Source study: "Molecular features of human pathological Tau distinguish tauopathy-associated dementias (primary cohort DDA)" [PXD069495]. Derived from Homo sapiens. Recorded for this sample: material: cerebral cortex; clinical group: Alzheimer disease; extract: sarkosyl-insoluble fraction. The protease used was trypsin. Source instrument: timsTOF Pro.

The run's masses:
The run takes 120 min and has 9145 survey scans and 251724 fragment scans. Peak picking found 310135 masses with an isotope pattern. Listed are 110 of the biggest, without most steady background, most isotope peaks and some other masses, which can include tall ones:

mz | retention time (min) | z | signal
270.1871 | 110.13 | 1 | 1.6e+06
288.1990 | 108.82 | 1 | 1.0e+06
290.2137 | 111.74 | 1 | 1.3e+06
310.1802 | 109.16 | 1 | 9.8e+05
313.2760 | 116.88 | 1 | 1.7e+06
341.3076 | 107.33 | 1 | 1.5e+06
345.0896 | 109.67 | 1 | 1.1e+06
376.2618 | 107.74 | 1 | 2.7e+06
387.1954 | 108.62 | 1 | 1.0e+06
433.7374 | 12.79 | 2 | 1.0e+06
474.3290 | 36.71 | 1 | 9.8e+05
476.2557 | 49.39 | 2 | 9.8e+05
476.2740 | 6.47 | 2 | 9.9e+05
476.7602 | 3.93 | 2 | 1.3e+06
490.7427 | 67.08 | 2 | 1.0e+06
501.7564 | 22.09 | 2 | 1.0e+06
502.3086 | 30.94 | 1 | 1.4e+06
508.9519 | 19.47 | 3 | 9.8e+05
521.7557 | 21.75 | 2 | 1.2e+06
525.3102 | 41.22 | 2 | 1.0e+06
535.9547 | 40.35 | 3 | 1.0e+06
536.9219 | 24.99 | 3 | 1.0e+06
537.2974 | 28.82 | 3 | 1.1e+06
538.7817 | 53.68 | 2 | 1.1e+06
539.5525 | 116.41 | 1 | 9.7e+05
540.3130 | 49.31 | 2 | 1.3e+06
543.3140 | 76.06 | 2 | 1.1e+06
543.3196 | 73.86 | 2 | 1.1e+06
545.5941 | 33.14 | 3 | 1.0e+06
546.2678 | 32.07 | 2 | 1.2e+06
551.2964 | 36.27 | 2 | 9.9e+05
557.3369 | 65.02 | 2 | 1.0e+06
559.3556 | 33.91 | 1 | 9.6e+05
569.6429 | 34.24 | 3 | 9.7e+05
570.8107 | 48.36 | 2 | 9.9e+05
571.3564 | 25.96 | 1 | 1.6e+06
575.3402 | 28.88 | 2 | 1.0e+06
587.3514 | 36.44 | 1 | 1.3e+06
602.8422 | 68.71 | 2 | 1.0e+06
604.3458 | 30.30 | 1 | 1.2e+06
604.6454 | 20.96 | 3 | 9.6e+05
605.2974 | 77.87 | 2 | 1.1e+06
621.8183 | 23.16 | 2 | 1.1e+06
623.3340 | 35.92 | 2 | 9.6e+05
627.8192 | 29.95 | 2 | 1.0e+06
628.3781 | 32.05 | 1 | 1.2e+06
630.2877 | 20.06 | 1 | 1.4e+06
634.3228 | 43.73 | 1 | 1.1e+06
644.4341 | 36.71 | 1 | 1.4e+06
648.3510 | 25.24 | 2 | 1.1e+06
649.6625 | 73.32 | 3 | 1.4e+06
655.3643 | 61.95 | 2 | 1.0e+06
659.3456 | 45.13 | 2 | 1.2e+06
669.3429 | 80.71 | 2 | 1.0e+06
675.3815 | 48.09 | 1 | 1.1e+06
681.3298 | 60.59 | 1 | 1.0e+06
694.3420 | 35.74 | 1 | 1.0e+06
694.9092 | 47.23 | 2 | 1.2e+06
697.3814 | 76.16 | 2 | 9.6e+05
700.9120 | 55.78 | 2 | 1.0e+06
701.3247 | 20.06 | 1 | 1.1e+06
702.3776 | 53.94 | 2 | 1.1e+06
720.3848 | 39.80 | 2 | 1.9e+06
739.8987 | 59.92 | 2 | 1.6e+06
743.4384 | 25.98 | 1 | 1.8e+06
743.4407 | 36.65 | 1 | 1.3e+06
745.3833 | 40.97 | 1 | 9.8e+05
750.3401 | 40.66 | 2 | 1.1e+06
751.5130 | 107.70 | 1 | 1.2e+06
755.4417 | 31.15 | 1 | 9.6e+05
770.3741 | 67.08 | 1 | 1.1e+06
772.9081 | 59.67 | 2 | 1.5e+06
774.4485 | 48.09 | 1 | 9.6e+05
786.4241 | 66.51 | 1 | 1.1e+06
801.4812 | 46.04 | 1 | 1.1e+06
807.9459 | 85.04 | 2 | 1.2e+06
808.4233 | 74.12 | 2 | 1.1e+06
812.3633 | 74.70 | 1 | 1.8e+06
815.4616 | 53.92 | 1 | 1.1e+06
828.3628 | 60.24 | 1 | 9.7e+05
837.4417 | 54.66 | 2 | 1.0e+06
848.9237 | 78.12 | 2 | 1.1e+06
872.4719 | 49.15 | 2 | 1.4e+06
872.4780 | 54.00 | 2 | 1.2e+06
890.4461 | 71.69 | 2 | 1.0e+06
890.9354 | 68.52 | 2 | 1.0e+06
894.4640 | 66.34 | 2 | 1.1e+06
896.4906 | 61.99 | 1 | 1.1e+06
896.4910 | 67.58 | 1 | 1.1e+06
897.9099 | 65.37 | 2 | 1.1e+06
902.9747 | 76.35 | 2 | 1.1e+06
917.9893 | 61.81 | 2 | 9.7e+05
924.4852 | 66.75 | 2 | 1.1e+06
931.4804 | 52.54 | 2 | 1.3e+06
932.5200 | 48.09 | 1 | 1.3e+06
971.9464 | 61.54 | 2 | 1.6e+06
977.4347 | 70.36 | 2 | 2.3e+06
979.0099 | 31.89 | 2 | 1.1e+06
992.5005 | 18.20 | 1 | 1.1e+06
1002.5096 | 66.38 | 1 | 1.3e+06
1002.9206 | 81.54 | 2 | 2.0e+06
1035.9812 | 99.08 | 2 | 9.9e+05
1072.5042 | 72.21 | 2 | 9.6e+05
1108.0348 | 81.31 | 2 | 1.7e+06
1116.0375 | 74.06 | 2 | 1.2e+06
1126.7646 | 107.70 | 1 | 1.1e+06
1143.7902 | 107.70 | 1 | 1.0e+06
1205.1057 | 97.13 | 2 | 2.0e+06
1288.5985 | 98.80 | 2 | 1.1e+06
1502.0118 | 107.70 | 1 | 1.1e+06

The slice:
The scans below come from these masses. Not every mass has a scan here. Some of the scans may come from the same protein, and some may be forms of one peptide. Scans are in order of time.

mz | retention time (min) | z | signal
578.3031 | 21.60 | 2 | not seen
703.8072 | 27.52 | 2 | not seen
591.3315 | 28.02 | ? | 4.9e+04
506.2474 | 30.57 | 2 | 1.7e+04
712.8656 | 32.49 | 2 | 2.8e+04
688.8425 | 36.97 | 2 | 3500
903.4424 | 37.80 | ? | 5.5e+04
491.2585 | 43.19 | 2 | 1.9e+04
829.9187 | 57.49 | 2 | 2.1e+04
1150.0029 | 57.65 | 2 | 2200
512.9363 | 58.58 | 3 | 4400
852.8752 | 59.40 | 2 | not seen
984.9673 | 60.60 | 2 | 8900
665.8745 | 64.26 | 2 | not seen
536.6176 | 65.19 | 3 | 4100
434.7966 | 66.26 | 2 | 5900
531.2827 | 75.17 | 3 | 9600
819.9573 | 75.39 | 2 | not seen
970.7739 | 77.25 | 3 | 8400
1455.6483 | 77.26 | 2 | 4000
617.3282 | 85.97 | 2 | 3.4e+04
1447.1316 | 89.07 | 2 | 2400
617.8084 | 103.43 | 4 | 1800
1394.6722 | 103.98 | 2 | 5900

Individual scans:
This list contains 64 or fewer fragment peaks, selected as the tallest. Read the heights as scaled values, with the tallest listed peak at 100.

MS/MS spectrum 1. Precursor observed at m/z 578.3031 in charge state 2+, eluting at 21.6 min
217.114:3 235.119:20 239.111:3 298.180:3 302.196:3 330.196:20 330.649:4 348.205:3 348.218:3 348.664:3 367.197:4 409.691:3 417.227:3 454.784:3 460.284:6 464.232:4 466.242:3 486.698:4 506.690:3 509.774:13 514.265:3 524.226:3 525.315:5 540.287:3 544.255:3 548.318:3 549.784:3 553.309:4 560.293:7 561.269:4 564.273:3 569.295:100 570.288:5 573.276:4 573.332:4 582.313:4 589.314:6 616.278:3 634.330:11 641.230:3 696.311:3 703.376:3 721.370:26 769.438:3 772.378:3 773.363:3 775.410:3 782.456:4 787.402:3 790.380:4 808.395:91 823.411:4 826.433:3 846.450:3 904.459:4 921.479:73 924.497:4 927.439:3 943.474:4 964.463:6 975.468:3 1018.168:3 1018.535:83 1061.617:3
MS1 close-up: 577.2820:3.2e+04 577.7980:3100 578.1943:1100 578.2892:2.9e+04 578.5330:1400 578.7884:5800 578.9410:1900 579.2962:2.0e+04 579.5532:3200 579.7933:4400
Sequence: HPLSSC(pam)LTAR
Estimated confidence: secure
Also possible: n/a
Labelled peaks: 235.12 -> b2, 330.20 -> b3-H2O, 348.21 -> b3, 348.66 -> b6++, 417.23 -> b4-H2O, 460.28 -> y4, 509.77 -> y9++, 569.30 -> parent-H2O++, 634.33 -> y5, 696.31 -> b6, 721.37 -> y6, 790.38 -> y7-H2O, 808.40 -> y7, 904.46 -> y8-NH3, 921.48 -> y8, 1018.54 -> y9

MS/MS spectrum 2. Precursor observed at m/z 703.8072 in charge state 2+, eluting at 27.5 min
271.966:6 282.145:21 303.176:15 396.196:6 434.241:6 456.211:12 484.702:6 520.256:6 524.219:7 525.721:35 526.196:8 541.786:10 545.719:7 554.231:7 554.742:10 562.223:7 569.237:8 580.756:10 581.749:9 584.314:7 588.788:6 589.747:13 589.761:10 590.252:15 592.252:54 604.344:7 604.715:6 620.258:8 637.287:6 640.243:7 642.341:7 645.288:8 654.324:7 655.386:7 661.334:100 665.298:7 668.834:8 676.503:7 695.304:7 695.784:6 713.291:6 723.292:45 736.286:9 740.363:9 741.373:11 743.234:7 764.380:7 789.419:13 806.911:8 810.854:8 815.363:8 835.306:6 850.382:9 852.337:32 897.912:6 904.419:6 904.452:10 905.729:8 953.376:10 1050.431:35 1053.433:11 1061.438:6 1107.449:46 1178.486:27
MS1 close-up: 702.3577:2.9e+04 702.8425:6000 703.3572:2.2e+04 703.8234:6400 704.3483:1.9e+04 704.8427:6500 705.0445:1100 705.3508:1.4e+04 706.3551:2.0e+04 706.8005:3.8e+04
Sequence: EVAGPTEMC(pam)DQR
Estimated confidence: secure
Also possible: n/a
Labelled peaks: 282.15 -> b3-H2O, 303.18 -> y2, 525.72 -> y8++, 545.72 -> y9-NH3++, 554.23 -> y9++, 580.76 -> y10-H2O++, 589.75 -> y10++, 590.25 -> y10++ iso1, 592.25 -> y4, 695.30 -> parent-NH3++, 723.29 -> y5, 815.36 -> b8, 835.31 -> y6-NH3, 852.34 -> y6, 953.38 -> y7, 1050.43 -> y8, 1107.45 -> y9, 1178.49 -> y10

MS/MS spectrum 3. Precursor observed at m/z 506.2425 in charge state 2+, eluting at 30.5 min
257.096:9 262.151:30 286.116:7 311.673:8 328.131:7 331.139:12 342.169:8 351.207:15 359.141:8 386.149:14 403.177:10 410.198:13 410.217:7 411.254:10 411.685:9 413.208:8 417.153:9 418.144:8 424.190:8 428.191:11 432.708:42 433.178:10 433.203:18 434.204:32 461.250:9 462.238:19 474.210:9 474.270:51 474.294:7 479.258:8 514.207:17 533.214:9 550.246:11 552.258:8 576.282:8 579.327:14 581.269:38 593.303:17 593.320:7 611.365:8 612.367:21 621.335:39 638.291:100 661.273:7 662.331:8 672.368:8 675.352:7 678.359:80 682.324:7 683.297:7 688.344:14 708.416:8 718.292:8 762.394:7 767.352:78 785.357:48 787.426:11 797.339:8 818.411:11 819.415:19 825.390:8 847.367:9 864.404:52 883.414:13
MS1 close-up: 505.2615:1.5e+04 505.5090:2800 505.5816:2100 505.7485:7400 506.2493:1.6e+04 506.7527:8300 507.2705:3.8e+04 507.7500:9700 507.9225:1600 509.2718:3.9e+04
Sequence: FPC(pam)NQFGK
Estimated confidence: secure
Also possible: n/a
Labelled peaks: 351.21 -> y3, 386.15 -> internal PC(pam)N, 417.15 -> internal C(pam)NQ, 424.19 -> y7-NH3++, 432.71 -> y7++, 461.25 -> y4-H2O, 462.24 -> y4-NH3, 479.26 -> y4, 514.21 -> internal PC(pam)NQ, 533.21 -> b4, 576.28 -> y5-NH3, 593.30 -> y5, 661.27 -> b5, 767.35 -> y6, 847.37 -> b7-H2O, 864.40 -> y7

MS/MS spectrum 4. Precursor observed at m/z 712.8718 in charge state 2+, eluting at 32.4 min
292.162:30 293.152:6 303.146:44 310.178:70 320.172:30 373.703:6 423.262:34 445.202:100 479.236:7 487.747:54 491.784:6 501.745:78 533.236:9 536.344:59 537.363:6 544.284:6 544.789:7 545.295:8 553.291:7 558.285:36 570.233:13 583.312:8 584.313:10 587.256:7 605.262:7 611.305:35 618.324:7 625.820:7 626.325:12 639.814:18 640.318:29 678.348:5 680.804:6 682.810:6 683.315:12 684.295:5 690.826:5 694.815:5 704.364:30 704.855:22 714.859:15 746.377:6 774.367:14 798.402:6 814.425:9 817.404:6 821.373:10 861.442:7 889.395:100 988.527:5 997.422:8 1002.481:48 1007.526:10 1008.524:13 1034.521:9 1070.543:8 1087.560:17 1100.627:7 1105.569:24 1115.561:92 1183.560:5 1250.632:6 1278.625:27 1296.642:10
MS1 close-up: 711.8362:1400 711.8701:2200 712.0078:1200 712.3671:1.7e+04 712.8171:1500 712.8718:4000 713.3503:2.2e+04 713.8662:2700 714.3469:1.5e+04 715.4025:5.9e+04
Sequence: YRPGHYDILYK
Estimated confidence: secure
Also possible: n/a
Labelled peaks: 293.15 -> y2-NH3, 303.15 -> b2-NH3, 310.18 -> y2, 320.17 -> b2, 423.26 -> y3, 445.20 -> b7++, 501.75 -> b8++, 536.34 -> y4, 544.28 -> y9-H2O++, 544.79 -> y9-H2O++ iso1, 545.30 -> y9-H2O++ iso2, 553.29 -> y9++, 558.29 -> b9++, 570.23 -> internal PGHYD, 583.31 -> a5, 611.31 -> b5, 639.81 -> b10++, 683.32 -> internal PGHYDI, 704.36 -> parent-NH3++, 746.38 -> a6, 774.37 -> b6, 814.43 -> y6, 889.40 -> b7, 1002.48 -> b8, 1008.52 -> y8, 1087.56 -> y9-H2O, 1105.57 -> y9, 1115.56 -> b9, 1250.63 -> a10, 1278.63 -> b10

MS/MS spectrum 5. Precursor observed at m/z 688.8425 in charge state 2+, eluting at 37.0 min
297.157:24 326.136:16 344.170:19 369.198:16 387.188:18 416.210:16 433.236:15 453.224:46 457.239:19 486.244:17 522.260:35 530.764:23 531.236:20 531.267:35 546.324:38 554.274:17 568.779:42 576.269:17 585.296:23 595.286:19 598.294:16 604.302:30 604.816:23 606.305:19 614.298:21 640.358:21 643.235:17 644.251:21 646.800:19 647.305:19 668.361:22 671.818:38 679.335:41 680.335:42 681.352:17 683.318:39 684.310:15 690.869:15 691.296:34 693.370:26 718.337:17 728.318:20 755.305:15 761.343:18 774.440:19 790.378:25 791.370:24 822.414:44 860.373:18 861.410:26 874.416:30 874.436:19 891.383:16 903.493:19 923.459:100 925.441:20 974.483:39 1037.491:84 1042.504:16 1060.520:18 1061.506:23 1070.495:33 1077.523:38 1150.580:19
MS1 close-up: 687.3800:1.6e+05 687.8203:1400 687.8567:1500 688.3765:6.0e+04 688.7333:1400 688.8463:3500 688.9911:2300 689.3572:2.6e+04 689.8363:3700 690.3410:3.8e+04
Sequence: GAC(pam)VLAVDENASR isolated at M+1
Estimated confidence: probable
Also possible: n/a
Labelled peaks: 576.27 -> y5, 691.30 -> y6, 974.48 -> y9

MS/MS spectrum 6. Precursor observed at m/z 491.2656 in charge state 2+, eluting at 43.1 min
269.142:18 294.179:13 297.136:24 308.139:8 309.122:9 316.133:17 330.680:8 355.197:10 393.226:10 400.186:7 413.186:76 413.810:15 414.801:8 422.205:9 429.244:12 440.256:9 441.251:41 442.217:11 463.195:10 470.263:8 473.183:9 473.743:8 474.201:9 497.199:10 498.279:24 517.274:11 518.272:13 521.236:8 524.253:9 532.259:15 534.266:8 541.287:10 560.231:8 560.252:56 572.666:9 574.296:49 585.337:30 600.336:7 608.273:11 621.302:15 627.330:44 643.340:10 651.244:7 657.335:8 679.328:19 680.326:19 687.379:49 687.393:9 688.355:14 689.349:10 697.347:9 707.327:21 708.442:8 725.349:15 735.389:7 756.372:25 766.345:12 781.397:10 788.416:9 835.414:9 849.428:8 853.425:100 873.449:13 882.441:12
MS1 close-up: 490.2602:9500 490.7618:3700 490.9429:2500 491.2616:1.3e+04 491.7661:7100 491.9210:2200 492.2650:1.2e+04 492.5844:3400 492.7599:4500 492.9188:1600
Sequence: KPEWFFK
Estimated confidence: secure
Also possible: n/a
Labelled peaks: 294.18 -> y2, 355.20 -> b3, 441.25 -> y3, 463.20 -> internal EWF, 524.25 -> b4-NH3, 560.25 -> internal PEWF, 627.33 -> y4, 756.37 -> y5, 835.41 -> b6, 853.43 -> y6

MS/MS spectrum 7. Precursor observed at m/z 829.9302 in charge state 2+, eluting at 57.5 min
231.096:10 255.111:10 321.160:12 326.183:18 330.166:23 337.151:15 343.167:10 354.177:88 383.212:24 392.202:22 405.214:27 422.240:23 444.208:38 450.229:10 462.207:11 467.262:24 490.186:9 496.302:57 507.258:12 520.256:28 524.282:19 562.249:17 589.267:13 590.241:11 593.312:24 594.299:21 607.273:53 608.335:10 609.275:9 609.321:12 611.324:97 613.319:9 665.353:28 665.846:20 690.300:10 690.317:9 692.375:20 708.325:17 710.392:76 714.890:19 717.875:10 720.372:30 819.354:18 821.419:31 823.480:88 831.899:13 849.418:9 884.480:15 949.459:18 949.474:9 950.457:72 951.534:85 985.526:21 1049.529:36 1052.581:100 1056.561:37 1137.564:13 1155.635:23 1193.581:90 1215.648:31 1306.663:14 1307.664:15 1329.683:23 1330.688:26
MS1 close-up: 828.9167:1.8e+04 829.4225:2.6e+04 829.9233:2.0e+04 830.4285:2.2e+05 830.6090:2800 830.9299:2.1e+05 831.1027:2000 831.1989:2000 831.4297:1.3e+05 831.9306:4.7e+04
Sequence: TEVNYTQLVDLHAR
Estimated confidence: secure
Also possible: n/a
Labelled peaks: 231.10 -> b2, 330.17 -> b3, 383.21 -> y3, 444.21 -> b4, 467.26 -> y8-H2O++, 496.30 -> y4, 589.27 -> b5-H2O, 590.24 -> b5-NH3, 593.31 -> y5-H2O, 594.30 -> y5-NH3, 607.27 -> b5, 608.34 -> y10++, 611.32 -> y5, 665.35 -> y11++, 690.32 -> b6-H2O, 692.38 -> y6-H2O, 708.33 -> b6, 710.39 -> y6, 714.89 -> y12++, 819.35 -> b7-NH3, 821.42 -> parent-NH3++, 823.48 -> y7, 949.46 -> b8, 951.53 -> y8, 1052.58 -> y9, 1215.65 -> y10, 1329.68 -> y11, 1330.69 -> y11 iso1

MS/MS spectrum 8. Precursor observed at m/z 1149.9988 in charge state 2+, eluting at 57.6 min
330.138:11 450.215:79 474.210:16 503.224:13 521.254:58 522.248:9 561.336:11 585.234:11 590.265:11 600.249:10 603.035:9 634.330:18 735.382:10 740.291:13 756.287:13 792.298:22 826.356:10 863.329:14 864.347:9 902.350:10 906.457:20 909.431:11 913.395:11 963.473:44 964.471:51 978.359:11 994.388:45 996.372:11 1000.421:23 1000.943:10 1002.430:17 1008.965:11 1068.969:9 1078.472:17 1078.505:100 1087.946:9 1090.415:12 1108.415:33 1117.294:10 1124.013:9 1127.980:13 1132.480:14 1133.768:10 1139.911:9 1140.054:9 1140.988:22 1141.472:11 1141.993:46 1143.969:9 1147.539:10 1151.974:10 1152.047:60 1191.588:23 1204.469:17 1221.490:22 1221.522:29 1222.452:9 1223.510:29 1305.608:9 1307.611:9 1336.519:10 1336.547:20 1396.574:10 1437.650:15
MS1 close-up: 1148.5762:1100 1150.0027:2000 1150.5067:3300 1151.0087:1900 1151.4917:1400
Sequence: EGIC(pam)GSC(pam)AMNIN(deam)GGNTLAC(pam)TR
Estimated confidence: secure
Also possible: n/a
Labelled peaks: 450.22 -> y3, 474.21 -> b4, 521.25 -> y4, 600.25 -> b6-H2O, 634.33 -> y5, 735.38 -> y6, 792.30 -> b7, 863.33 -> b8, 906.46 -> y8, 913.40 -> y17++, 963.47 -> y9, 964.47 -> y9 iso1, 994.39 -> b9, 1000.42 -> y18++, 1078.51 -> y10, 1090.42 -> b10-H2O, 1108.42 -> b10, 1140.99 -> parent-H2O++, 1141.47 -> parent-NH3++, 1191.59 -> y11, 1204.47 -> b11-NH3, 1221.49 -> b11, 1305.61 -> y12, 1336.55 -> b12

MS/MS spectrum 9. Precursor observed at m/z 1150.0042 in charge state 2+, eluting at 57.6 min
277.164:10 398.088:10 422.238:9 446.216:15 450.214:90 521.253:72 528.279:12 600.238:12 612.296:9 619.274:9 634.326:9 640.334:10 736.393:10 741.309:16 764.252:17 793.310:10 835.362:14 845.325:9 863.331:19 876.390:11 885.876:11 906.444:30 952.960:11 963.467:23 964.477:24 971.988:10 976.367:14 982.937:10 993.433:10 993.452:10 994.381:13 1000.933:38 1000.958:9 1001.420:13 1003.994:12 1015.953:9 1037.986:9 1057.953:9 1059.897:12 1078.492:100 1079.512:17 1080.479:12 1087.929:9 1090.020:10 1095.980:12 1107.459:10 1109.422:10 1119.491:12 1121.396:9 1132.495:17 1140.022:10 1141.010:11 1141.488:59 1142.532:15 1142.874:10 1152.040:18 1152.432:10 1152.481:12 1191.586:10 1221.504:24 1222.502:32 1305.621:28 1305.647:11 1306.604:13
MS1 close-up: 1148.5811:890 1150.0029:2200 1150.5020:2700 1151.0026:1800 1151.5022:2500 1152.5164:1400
Same precursor as scan 8 and at about the same time. Recurring here: that scan's y3, y4, y5, y8, y9, y10, y11 and y12.
Sequence: EGIC(pam)GSC(pam)AMNIN(deam)GGNTLAC(pam)TR
Estimated confidence: probable
Also possible: n/a
Labelled peaks: 450.21 -> y3, 521.25 -> y4, 600.24 -> b6-H2O, 634.33 -> y5, 845.33 -> b8-H2O, 863.33 -> b8, 876.39 -> y16-NH3++, 906.44 -> y8, 963.47 -> y9, 964.48 -> y9 iso1, 976.37 -> b9-H2O, 994.38 -> b9, 1078.49 -> y10, 1141.01 -> parent-H2O++, 1141.49 -> parent-NH3++, 1191.59 -> y11, 1221.50 -> b11, 1222.50 -> b11 iso1, 1305.62 -> y12

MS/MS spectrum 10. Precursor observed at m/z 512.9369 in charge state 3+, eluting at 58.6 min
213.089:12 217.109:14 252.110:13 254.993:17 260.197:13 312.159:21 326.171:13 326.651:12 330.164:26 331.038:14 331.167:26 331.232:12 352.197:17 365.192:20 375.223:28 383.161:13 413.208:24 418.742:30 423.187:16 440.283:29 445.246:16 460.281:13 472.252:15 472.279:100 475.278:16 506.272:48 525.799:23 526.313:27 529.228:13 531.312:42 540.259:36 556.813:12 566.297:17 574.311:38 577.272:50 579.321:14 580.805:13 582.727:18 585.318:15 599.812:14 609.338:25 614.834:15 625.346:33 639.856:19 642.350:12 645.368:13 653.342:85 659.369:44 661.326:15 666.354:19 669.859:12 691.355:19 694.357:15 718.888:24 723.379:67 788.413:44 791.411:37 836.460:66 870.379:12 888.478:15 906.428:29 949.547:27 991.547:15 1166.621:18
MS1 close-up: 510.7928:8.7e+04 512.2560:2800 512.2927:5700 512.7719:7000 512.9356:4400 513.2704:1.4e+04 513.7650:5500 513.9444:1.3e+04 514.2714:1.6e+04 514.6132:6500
Sequence: EELDTLLNHPDIK
Estimated confidence: secure
Also possible: n/a
Labelled peaks: 260.20 -> y2, 326.17 -> internal PDI, 330.16 -> internal LDT, 365.19 -> internal LNH, 375.22 -> y3, 418.74 -> y7++, 472.28 -> y4, 475.28 -> y8++, 525.80 -> y9++, 574.31 -> y10-H2O++, 609.34 -> y5, 639.86 -> y11++, 723.38 -> y6, 836.46 -> y7, 949.55 -> y8

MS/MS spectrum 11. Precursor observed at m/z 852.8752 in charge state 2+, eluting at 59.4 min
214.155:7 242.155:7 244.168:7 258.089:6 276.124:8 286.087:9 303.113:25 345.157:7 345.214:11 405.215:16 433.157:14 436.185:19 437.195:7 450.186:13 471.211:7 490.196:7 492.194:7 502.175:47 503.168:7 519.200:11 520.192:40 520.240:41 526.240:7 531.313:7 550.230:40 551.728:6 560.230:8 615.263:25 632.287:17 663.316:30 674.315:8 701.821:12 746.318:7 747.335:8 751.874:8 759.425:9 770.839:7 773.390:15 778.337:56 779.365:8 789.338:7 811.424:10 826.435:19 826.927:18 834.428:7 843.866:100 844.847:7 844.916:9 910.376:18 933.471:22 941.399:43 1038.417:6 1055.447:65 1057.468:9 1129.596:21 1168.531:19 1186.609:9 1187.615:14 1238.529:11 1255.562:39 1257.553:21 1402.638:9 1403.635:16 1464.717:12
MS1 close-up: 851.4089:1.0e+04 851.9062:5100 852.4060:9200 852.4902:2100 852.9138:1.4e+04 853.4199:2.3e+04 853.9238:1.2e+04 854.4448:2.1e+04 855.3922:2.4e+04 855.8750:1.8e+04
Sequence: QC(pam)FSLNYDLNC(pam)DK
Estimated confidence: secure
Also possible: n/a
Labelled peaks: 286.09 -> b2-NH3, 303.11 -> b2, 433.16 -> b3-NH3, 436.19 -> y3, 450.19 -> b3, 471.21 -> y7++, 519.20 -> b4-H2O, 520.19 -> b4-NH3, 550.23 -> y4, 632.29 -> b5-H2O, 663.32 -> y5, 701.82 -> y11++, 746.32 -> b6-H2O, 778.34 -> y6, 843.87 -> parent-H2O++, 910.38 -> b7-NH3, 941.40 -> y7, 1038.42 -> y8-NH3, 1055.45 -> y8, 1168.53 -> y9, 1238.53 -> y10-NH3, 1255.56 -> y10, 1402.64 -> y11

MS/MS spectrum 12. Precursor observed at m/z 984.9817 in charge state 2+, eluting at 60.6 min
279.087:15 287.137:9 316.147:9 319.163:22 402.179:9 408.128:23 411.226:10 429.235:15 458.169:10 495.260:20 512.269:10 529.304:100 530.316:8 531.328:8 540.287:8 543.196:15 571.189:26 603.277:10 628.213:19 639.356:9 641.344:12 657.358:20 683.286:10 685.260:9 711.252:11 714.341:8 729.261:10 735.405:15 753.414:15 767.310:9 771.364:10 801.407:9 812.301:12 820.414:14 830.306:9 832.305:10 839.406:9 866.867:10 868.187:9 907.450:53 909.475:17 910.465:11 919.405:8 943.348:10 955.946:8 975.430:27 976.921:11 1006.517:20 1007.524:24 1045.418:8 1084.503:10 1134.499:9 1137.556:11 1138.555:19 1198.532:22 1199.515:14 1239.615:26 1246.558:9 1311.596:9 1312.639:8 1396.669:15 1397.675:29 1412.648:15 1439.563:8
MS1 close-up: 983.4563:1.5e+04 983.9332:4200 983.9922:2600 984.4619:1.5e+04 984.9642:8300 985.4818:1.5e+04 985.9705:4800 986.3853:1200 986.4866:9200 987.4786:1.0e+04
Sequence: LDSLQTLNAC(pam)C(pam)AVYGQK
Estimated confidence: probable
Also possible: n/a
Labelled peaks: 316.15 -> b3, 411.23 -> b4-H2O, 429.24 -> b4, 495.26 -> y4, 753.41 -> b7-H2O, 839.41 -> y7, 1084.50 -> y9, 1198.53 -> y10, 1311.60 -> y11, 1412.65 -> y12
Probably mixed in: M(ox)MEYGTTMVSYQPLGDK (2+), giving 319.16 -> y3, 408.13 -> b3, 571.19 -> b4, 628.21 -> b5, 657.36 -> y6, 729.26 -> b6, 820.41 -> y7, 830.31 -> b7, 907.45 -> y8, 1006.52 -> y9, 1137.56 -> y10, 1396.67 -> y13

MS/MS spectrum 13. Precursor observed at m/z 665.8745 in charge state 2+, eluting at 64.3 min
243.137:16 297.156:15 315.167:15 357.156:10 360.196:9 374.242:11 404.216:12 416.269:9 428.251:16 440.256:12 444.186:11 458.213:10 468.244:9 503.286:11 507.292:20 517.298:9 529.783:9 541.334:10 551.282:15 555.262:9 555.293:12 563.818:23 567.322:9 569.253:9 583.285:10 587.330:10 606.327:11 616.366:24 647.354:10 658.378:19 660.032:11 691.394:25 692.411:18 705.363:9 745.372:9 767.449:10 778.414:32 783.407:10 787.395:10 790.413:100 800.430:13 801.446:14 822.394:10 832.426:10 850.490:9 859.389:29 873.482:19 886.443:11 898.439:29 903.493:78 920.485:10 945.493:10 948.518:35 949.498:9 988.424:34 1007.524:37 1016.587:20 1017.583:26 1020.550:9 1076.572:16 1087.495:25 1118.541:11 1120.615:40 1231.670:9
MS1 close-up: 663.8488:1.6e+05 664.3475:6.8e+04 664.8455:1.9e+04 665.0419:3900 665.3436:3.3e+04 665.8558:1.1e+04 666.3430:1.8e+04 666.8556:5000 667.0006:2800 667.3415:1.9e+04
Sequence: VSQLLC(pam)LENIK
Estimated confidence: secure
Also possible: n/a
Labelled peaks: 297.16 -> b3-H2O, 315.17 -> b3, 374.24 -> y3, 428.25 -> b4, 503.29 -> y4, 541.33 -> b5, 563.82 -> y9-H2O++, 616.37 -> y5, 790.41 -> y6, 903.49 -> y7, 1016.59 -> y8, 1231.67 -> y10

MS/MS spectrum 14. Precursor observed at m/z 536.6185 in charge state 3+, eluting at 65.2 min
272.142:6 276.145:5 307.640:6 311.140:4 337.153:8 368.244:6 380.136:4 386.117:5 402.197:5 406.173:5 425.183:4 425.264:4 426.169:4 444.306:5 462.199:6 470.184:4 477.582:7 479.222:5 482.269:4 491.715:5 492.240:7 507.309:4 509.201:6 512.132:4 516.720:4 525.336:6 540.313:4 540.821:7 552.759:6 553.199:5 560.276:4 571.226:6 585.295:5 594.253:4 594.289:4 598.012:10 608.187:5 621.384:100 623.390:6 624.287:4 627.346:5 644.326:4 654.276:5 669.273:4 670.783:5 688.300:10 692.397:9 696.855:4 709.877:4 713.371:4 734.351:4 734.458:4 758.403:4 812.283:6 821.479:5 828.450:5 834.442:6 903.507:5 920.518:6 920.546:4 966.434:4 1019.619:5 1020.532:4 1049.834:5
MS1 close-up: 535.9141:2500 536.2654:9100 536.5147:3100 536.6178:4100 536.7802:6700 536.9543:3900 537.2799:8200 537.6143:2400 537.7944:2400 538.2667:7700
Sequence: EPQSM(ox)VWLPVLHR
Estimated confidence: secure
Also possible: n/a
Labelled peaks: 337.15 -> b3-H2O, 425.26 -> y3, 507.31 -> y4-NH3, 571.23 -> b5-H2O, 621.38 -> y5, 627.35 -> y10++, 688.30 -> b6, 920.55 -> y7, 1019.62 -> y8

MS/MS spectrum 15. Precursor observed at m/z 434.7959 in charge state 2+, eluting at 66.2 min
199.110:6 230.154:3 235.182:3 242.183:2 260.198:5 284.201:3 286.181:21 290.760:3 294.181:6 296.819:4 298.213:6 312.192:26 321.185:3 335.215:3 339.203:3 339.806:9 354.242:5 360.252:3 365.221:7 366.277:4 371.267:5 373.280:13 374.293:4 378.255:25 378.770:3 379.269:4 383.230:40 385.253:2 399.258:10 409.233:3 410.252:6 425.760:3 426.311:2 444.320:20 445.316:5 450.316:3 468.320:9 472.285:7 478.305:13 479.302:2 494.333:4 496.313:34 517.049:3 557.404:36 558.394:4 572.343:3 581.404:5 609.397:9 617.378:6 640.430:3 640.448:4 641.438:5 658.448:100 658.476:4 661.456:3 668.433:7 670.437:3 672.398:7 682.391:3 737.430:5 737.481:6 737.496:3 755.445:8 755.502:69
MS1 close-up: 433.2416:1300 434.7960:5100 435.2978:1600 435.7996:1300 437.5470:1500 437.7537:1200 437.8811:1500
Sequence: IPTLALLK
Estimated confidence: secure
Also possible: n/a
Labelled peaks: 260.20 -> y2, 284.20 -> a3, 294.18 -> b3-H2O, 298.21 -> internal LAL, 312.19 -> b3, 373.28 -> y3, 378.26 -> y7++, 383.23 -> internal PTLA, 399.26 -> internal TLAL, 444.32 -> y4, 468.32 -> a5, 478.31 -> b5-H2O, 496.31 -> b5, 557.40 -> y5, 581.40 -> a6, 609.40 -> b6, 640.45 -> y6-H2O, 658.45 -> y6, 737.50 -> y7-H2O, 755.50 -> y7

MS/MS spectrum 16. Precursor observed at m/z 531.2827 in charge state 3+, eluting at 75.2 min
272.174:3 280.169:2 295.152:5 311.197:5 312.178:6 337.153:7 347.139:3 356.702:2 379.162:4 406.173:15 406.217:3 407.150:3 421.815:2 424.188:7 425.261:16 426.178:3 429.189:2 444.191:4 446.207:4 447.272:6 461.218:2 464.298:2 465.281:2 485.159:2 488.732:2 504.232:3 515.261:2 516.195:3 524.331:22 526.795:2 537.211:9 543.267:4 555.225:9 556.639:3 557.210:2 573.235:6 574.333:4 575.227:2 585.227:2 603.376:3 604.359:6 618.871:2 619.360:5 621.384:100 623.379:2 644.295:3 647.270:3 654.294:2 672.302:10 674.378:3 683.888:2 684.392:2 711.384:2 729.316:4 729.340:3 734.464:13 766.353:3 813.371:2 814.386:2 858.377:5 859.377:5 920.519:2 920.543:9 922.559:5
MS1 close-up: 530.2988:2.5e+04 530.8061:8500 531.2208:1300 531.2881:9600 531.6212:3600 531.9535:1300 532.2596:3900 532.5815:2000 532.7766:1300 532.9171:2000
Compared with scan 14, the neutral mass is about 16.01 Da lighter. The peaks in common include scan 14's y3, y5 and y7. Moved by the same mass: that scan's b6 to 672.30.
Sequence: EPQSMVWLPVLHR
Estimated confidence: secure
Also possible: n/a
Labelled peaks: 295.15 -> y2-NH3, 311.20 -> y5++, 312.18 -> y2, 337.15 -> b3-H2O, 347.14 -> internal QSM, 424.19 -> b4-H2O, 425.26 -> y3, 444.19 -> internal PQSM, 446.21 -> internal QSMV, 447.27 -> internal PVLH, 524.33 -> y4, 555.23 -> b5-H2O, 573.24 -> b5, 604.36 -> y5-NH3, 621.38 -> y5, 654.29 -> b6-H2O, 672.30 -> b6, 674.38 -> y11-H2O++, 729.34 -> internal PQSMVW, 734.46 -> y6, 858.38 -> b7, 859.38 -> b7 iso1, 920.54 -> y7

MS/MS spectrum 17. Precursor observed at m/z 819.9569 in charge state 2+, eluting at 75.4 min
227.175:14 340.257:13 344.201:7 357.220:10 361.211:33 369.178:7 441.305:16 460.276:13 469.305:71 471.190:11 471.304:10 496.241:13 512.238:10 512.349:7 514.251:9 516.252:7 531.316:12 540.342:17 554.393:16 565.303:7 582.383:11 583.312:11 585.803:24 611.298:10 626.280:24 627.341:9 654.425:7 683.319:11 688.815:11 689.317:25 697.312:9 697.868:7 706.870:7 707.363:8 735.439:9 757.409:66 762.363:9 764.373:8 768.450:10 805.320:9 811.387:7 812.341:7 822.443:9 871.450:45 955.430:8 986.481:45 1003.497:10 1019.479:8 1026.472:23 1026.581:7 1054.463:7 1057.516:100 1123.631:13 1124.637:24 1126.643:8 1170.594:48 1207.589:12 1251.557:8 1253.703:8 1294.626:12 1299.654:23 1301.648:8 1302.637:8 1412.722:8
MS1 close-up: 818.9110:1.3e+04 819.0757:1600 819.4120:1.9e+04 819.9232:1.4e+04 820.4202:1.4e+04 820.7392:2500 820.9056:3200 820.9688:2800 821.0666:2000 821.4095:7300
Sequence: LLLEIADNPEAVDVK
Estimated confidence: secure
Also possible: n/a
Labelled peaks: 227.18 -> b2, 340.26 -> b3, 361.21 -> y3, 441.31 -> a4, 460.28 -> y4, 469.31 -> b4, 512.24 -> internal PEAVD, 531.32 -> y5, 554.39 -> a5, 582.38 -> b5, 585.80 -> y11++, 697.87 -> y13-H2O++, 706.87 -> y13++, 757.41 -> y7, 768.45 -> b7, 871.45 -> y8, 986.48 -> y9, 1057.52 -> y10, 1170.59 -> y11, 1299.65 -> y12, 1412.72 -> y13

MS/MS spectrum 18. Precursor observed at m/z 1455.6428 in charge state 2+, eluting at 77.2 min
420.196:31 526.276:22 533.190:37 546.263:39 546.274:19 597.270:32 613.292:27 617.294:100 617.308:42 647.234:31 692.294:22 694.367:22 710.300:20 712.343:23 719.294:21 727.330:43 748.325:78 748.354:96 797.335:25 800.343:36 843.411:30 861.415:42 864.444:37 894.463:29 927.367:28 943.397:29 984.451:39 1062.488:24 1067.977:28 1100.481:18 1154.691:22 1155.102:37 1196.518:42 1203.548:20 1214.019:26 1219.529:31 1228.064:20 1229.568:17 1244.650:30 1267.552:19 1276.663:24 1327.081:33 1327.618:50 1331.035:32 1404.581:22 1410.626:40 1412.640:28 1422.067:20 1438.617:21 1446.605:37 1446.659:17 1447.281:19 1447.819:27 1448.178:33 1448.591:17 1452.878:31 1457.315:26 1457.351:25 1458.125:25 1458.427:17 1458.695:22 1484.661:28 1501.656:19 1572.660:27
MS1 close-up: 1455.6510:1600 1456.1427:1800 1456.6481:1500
Sequence: QEPLGSDSEGVNC(pam)LAYDEAIMAQQDR
Estimated confidence: probable
Also possible: n/a
Labelled peaks: 546.26 -> y4, 617.29 -> y5, 710.30 -> b7-NH3, 727.33 -> b7, 748.35 -> y6, 797.34 -> b8-NH3, 843.41 -> y7-H2O, 861.42 -> y7, 943.40 -> b9, 984.45 -> y17++, 1196.52 -> b12-NH3, 1327.08 -> y24++, 1410.63 -> y12, 1446.66 -> parent-H2O++

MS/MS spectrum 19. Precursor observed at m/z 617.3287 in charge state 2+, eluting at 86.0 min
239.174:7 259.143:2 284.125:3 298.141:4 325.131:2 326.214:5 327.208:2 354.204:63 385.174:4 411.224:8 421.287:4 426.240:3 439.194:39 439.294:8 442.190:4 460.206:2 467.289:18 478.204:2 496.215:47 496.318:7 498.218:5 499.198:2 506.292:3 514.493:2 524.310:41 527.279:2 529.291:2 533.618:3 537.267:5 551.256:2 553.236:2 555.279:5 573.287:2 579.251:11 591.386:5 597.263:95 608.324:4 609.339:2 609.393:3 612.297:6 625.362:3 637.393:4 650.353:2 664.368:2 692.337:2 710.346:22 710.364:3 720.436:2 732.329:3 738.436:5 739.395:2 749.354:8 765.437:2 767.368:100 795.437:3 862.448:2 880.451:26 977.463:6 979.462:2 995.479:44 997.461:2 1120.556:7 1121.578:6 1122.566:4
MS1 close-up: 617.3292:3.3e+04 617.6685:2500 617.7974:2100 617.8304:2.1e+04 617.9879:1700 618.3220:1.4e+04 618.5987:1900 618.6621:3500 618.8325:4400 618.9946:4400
Sequence: not identified

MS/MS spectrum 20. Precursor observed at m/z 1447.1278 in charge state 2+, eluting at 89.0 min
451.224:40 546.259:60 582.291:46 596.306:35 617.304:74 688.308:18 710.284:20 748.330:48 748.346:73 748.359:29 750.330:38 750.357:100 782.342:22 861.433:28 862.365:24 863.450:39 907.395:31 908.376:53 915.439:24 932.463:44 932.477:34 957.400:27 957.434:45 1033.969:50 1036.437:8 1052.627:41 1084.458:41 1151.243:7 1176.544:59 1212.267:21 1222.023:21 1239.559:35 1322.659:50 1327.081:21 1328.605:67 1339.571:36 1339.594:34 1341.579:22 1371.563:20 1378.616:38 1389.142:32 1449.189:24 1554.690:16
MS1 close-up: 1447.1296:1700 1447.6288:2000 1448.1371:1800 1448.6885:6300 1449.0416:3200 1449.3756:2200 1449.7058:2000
Relative to scan 18, the neutral mass is about 17.03 Da lighter. Shared peaks include that scan's y4, y5, y6, y7 and y24++.
Sequence: (pyro)-QEPLGSDSEGVNC(pam)LAYDEAIMAQQDR
Estimated confidence: probable
Also possible: n/a
Labelled peaks: 451.22 -> b4, 546.26 -> y4, 617.30 -> y5, 748.35 -> y6, 861.43 -> y7, 908.38 -> b9-H2O, 915.44 -> y8-NH3, 932.46 -> y8, 1176.54 -> y10, 1222.02 -> y22++, 1327.08 -> y24++, 1339.59 -> y11, 1554.69 -> b15

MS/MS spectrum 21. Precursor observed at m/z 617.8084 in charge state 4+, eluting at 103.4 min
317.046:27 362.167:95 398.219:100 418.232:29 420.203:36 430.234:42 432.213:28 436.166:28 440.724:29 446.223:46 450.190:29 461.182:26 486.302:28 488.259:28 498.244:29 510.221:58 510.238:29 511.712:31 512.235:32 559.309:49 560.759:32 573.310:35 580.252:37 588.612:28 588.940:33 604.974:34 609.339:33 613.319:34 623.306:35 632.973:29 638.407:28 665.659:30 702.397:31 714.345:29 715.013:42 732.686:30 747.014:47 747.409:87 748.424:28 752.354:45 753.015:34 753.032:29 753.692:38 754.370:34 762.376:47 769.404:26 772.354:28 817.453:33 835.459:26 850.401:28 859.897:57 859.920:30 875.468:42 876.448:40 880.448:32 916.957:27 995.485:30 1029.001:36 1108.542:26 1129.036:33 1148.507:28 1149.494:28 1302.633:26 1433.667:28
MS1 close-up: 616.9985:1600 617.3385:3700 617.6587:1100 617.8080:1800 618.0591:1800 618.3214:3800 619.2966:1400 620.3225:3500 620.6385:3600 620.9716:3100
Sequence: LVDFVIHFMEEIDKEISEM(ox)K
Estimated confidence: probable
Also possible: n/a
Labelled peaks: 432.21 -> y7-NH3++, 440.72 -> y7++, 446.22 -> y4-CH4SO, 498.24 -> y8++, 510.22 -> y4, 559.31 -> y5-CH4SO, 623.31 -> y5, 714.35 -> y17+++, 752.35 -> y6, 880.45 -> y7, 995.49 -> y8, 1108.54 -> y9, 1302.63 -> y11-CH4SO

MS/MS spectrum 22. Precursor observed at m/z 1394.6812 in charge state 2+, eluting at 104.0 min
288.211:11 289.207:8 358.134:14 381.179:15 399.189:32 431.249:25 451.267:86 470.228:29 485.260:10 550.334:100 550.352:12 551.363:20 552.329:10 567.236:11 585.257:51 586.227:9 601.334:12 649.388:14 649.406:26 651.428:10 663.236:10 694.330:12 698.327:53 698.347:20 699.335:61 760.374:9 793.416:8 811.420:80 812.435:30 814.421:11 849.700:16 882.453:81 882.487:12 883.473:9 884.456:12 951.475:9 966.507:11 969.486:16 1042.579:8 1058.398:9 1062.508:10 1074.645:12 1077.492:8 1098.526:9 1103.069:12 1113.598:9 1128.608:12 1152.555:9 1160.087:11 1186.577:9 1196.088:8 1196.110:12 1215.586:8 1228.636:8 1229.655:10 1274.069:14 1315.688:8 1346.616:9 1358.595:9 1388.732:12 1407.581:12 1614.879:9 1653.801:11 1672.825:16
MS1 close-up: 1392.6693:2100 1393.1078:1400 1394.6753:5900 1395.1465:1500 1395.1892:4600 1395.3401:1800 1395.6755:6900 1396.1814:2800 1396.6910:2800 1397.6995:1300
Sequence: (pyro)-QTSVADLLASFNDQSTSDYLVVYLR
Estimated confidence: secure
Also possible: n/a
Labelled peaks: 358.13 -> internal NDQ, 381.18 -> b4-H2O, 399.19 -> b4, 451.27 -> y3, 470.23 -> b5, 550.33 -> y4, 567.24 -> b6-H2O, 585.26 -> b6, 649.41 -> y5, 698.33 -> b7, 793.42 -> b8-H2O, 811.42 -> b8, 882.45 -> b9, 951.48 -> b10-H2O, 969.49 -> b10, 1098.53 -> b11-H2O, 1160.09 -> y20++, 1186.58 -> y21-H2O++, 1228.64 -> y10, 1315.69 -> y11, 1672.83 -> y14

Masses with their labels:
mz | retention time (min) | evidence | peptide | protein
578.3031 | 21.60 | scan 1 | HPLSSC(pam)LTAR | MMS19
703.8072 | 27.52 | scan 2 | EVAGPTEMC(pam)DQR | UTRN
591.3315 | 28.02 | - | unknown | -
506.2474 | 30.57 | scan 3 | FPC(pam)NQFGK | GPX4 (or a close relative)
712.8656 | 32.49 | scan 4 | YRPGHYDILYK | OTUB1
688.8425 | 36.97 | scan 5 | GAC(pam)VLAVDENASR isolated at M+1 | ANKRD44
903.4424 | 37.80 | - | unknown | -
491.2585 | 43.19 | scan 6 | KPEWFFK | GSTO1
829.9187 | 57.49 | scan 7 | TEVNYTQLVDLHAR | GPX4
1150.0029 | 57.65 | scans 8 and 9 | EGIC(pam)GSC(pam)AMNIN(deam)GGNTLAC(pam)TR | SDHB
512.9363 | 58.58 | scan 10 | EELDTLLNHPDIK | ARL6
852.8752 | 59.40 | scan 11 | QC(pam)FSLNYDLNC(pam)DK | MFN2
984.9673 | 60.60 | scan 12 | LDSLQTLNAC(pam)C(pam)AVYGQK | MMS19
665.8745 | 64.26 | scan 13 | VSQLLC(pam)LENIK | ARL6
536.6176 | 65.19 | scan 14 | EPQSM(ox)VWLPVLHR | UTRN (or a close relative)
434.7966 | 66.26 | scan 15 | IPTLALLK | TXNDC9
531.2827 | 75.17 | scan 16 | EPQSMVWLPVLHR | UTRN (or a close relative)
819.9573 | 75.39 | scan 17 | LLLEIADNPEAVDVK | ANKRD44
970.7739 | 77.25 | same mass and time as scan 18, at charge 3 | QEPLGSDSEGVNC(pam)LAYDEAIMAQQDR | OTUB1
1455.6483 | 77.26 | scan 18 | QEPLGSDSEGVNC(pam)LAYDEAIMAQQDR | OTUB1
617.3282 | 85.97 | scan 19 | unknown | -
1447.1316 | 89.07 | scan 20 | (pyro)-QEPLGSDSEGVNC(pam)LAYDEAIMAQQDR | OTUB1
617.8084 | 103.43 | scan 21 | LVDFVIHFMEEIDKEISEM(ox)K | ARPC4
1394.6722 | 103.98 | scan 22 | (pyro)-QTSVADLLASFNDQSTSDYLVVYLR | OTUB1

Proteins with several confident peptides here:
- Scans 1 and 12: 2 peptides of MMS19 nucleotide excision repair protein homolog (MMS19, Q96T76). These scans cover residues 276-292 and 814-823 of its 1030 residues.
- Scans 2, 14 and 16: 2 peptides of Utrophin (UTRN, P46939). These scans cover residues 2978-2989 and 3045-3057 of its 3433 residues. 1 of the peptides could also come from a close relative.
- Scans 3 and 7: 2 peptides of Phospholipid hydroperoxide glutathione peroxidase GPX4 (GPX4, P36969). These scans cover residues 76-89 and 100-107 of its 197 residues. 1 of the peptides could also come from a close relative.
- Scans 4, 18, 20 and 22: 3 peptides of Ubiquitin thioesterase OTUB1 (OTUB1, Q96FW1). These scans cover residues 11-36, 152-176 and 261-271 of its 271 residues.
- Scans 5 and 17: 2 peptides of Serine/threonine-protein phosphatase 6 regulatory ankyrin repeat subunit B (ANKRD44, Q8N8A2). These scans cover residues 652-666 and 965-977 of its 993 residues.
- Scans 10 and 13: 2 peptides of ADP-ribosylation factor-like protein 6 (ARL6, Q9H0F7). These scans cover residues 107-119 and 143-153 of its 186 residues.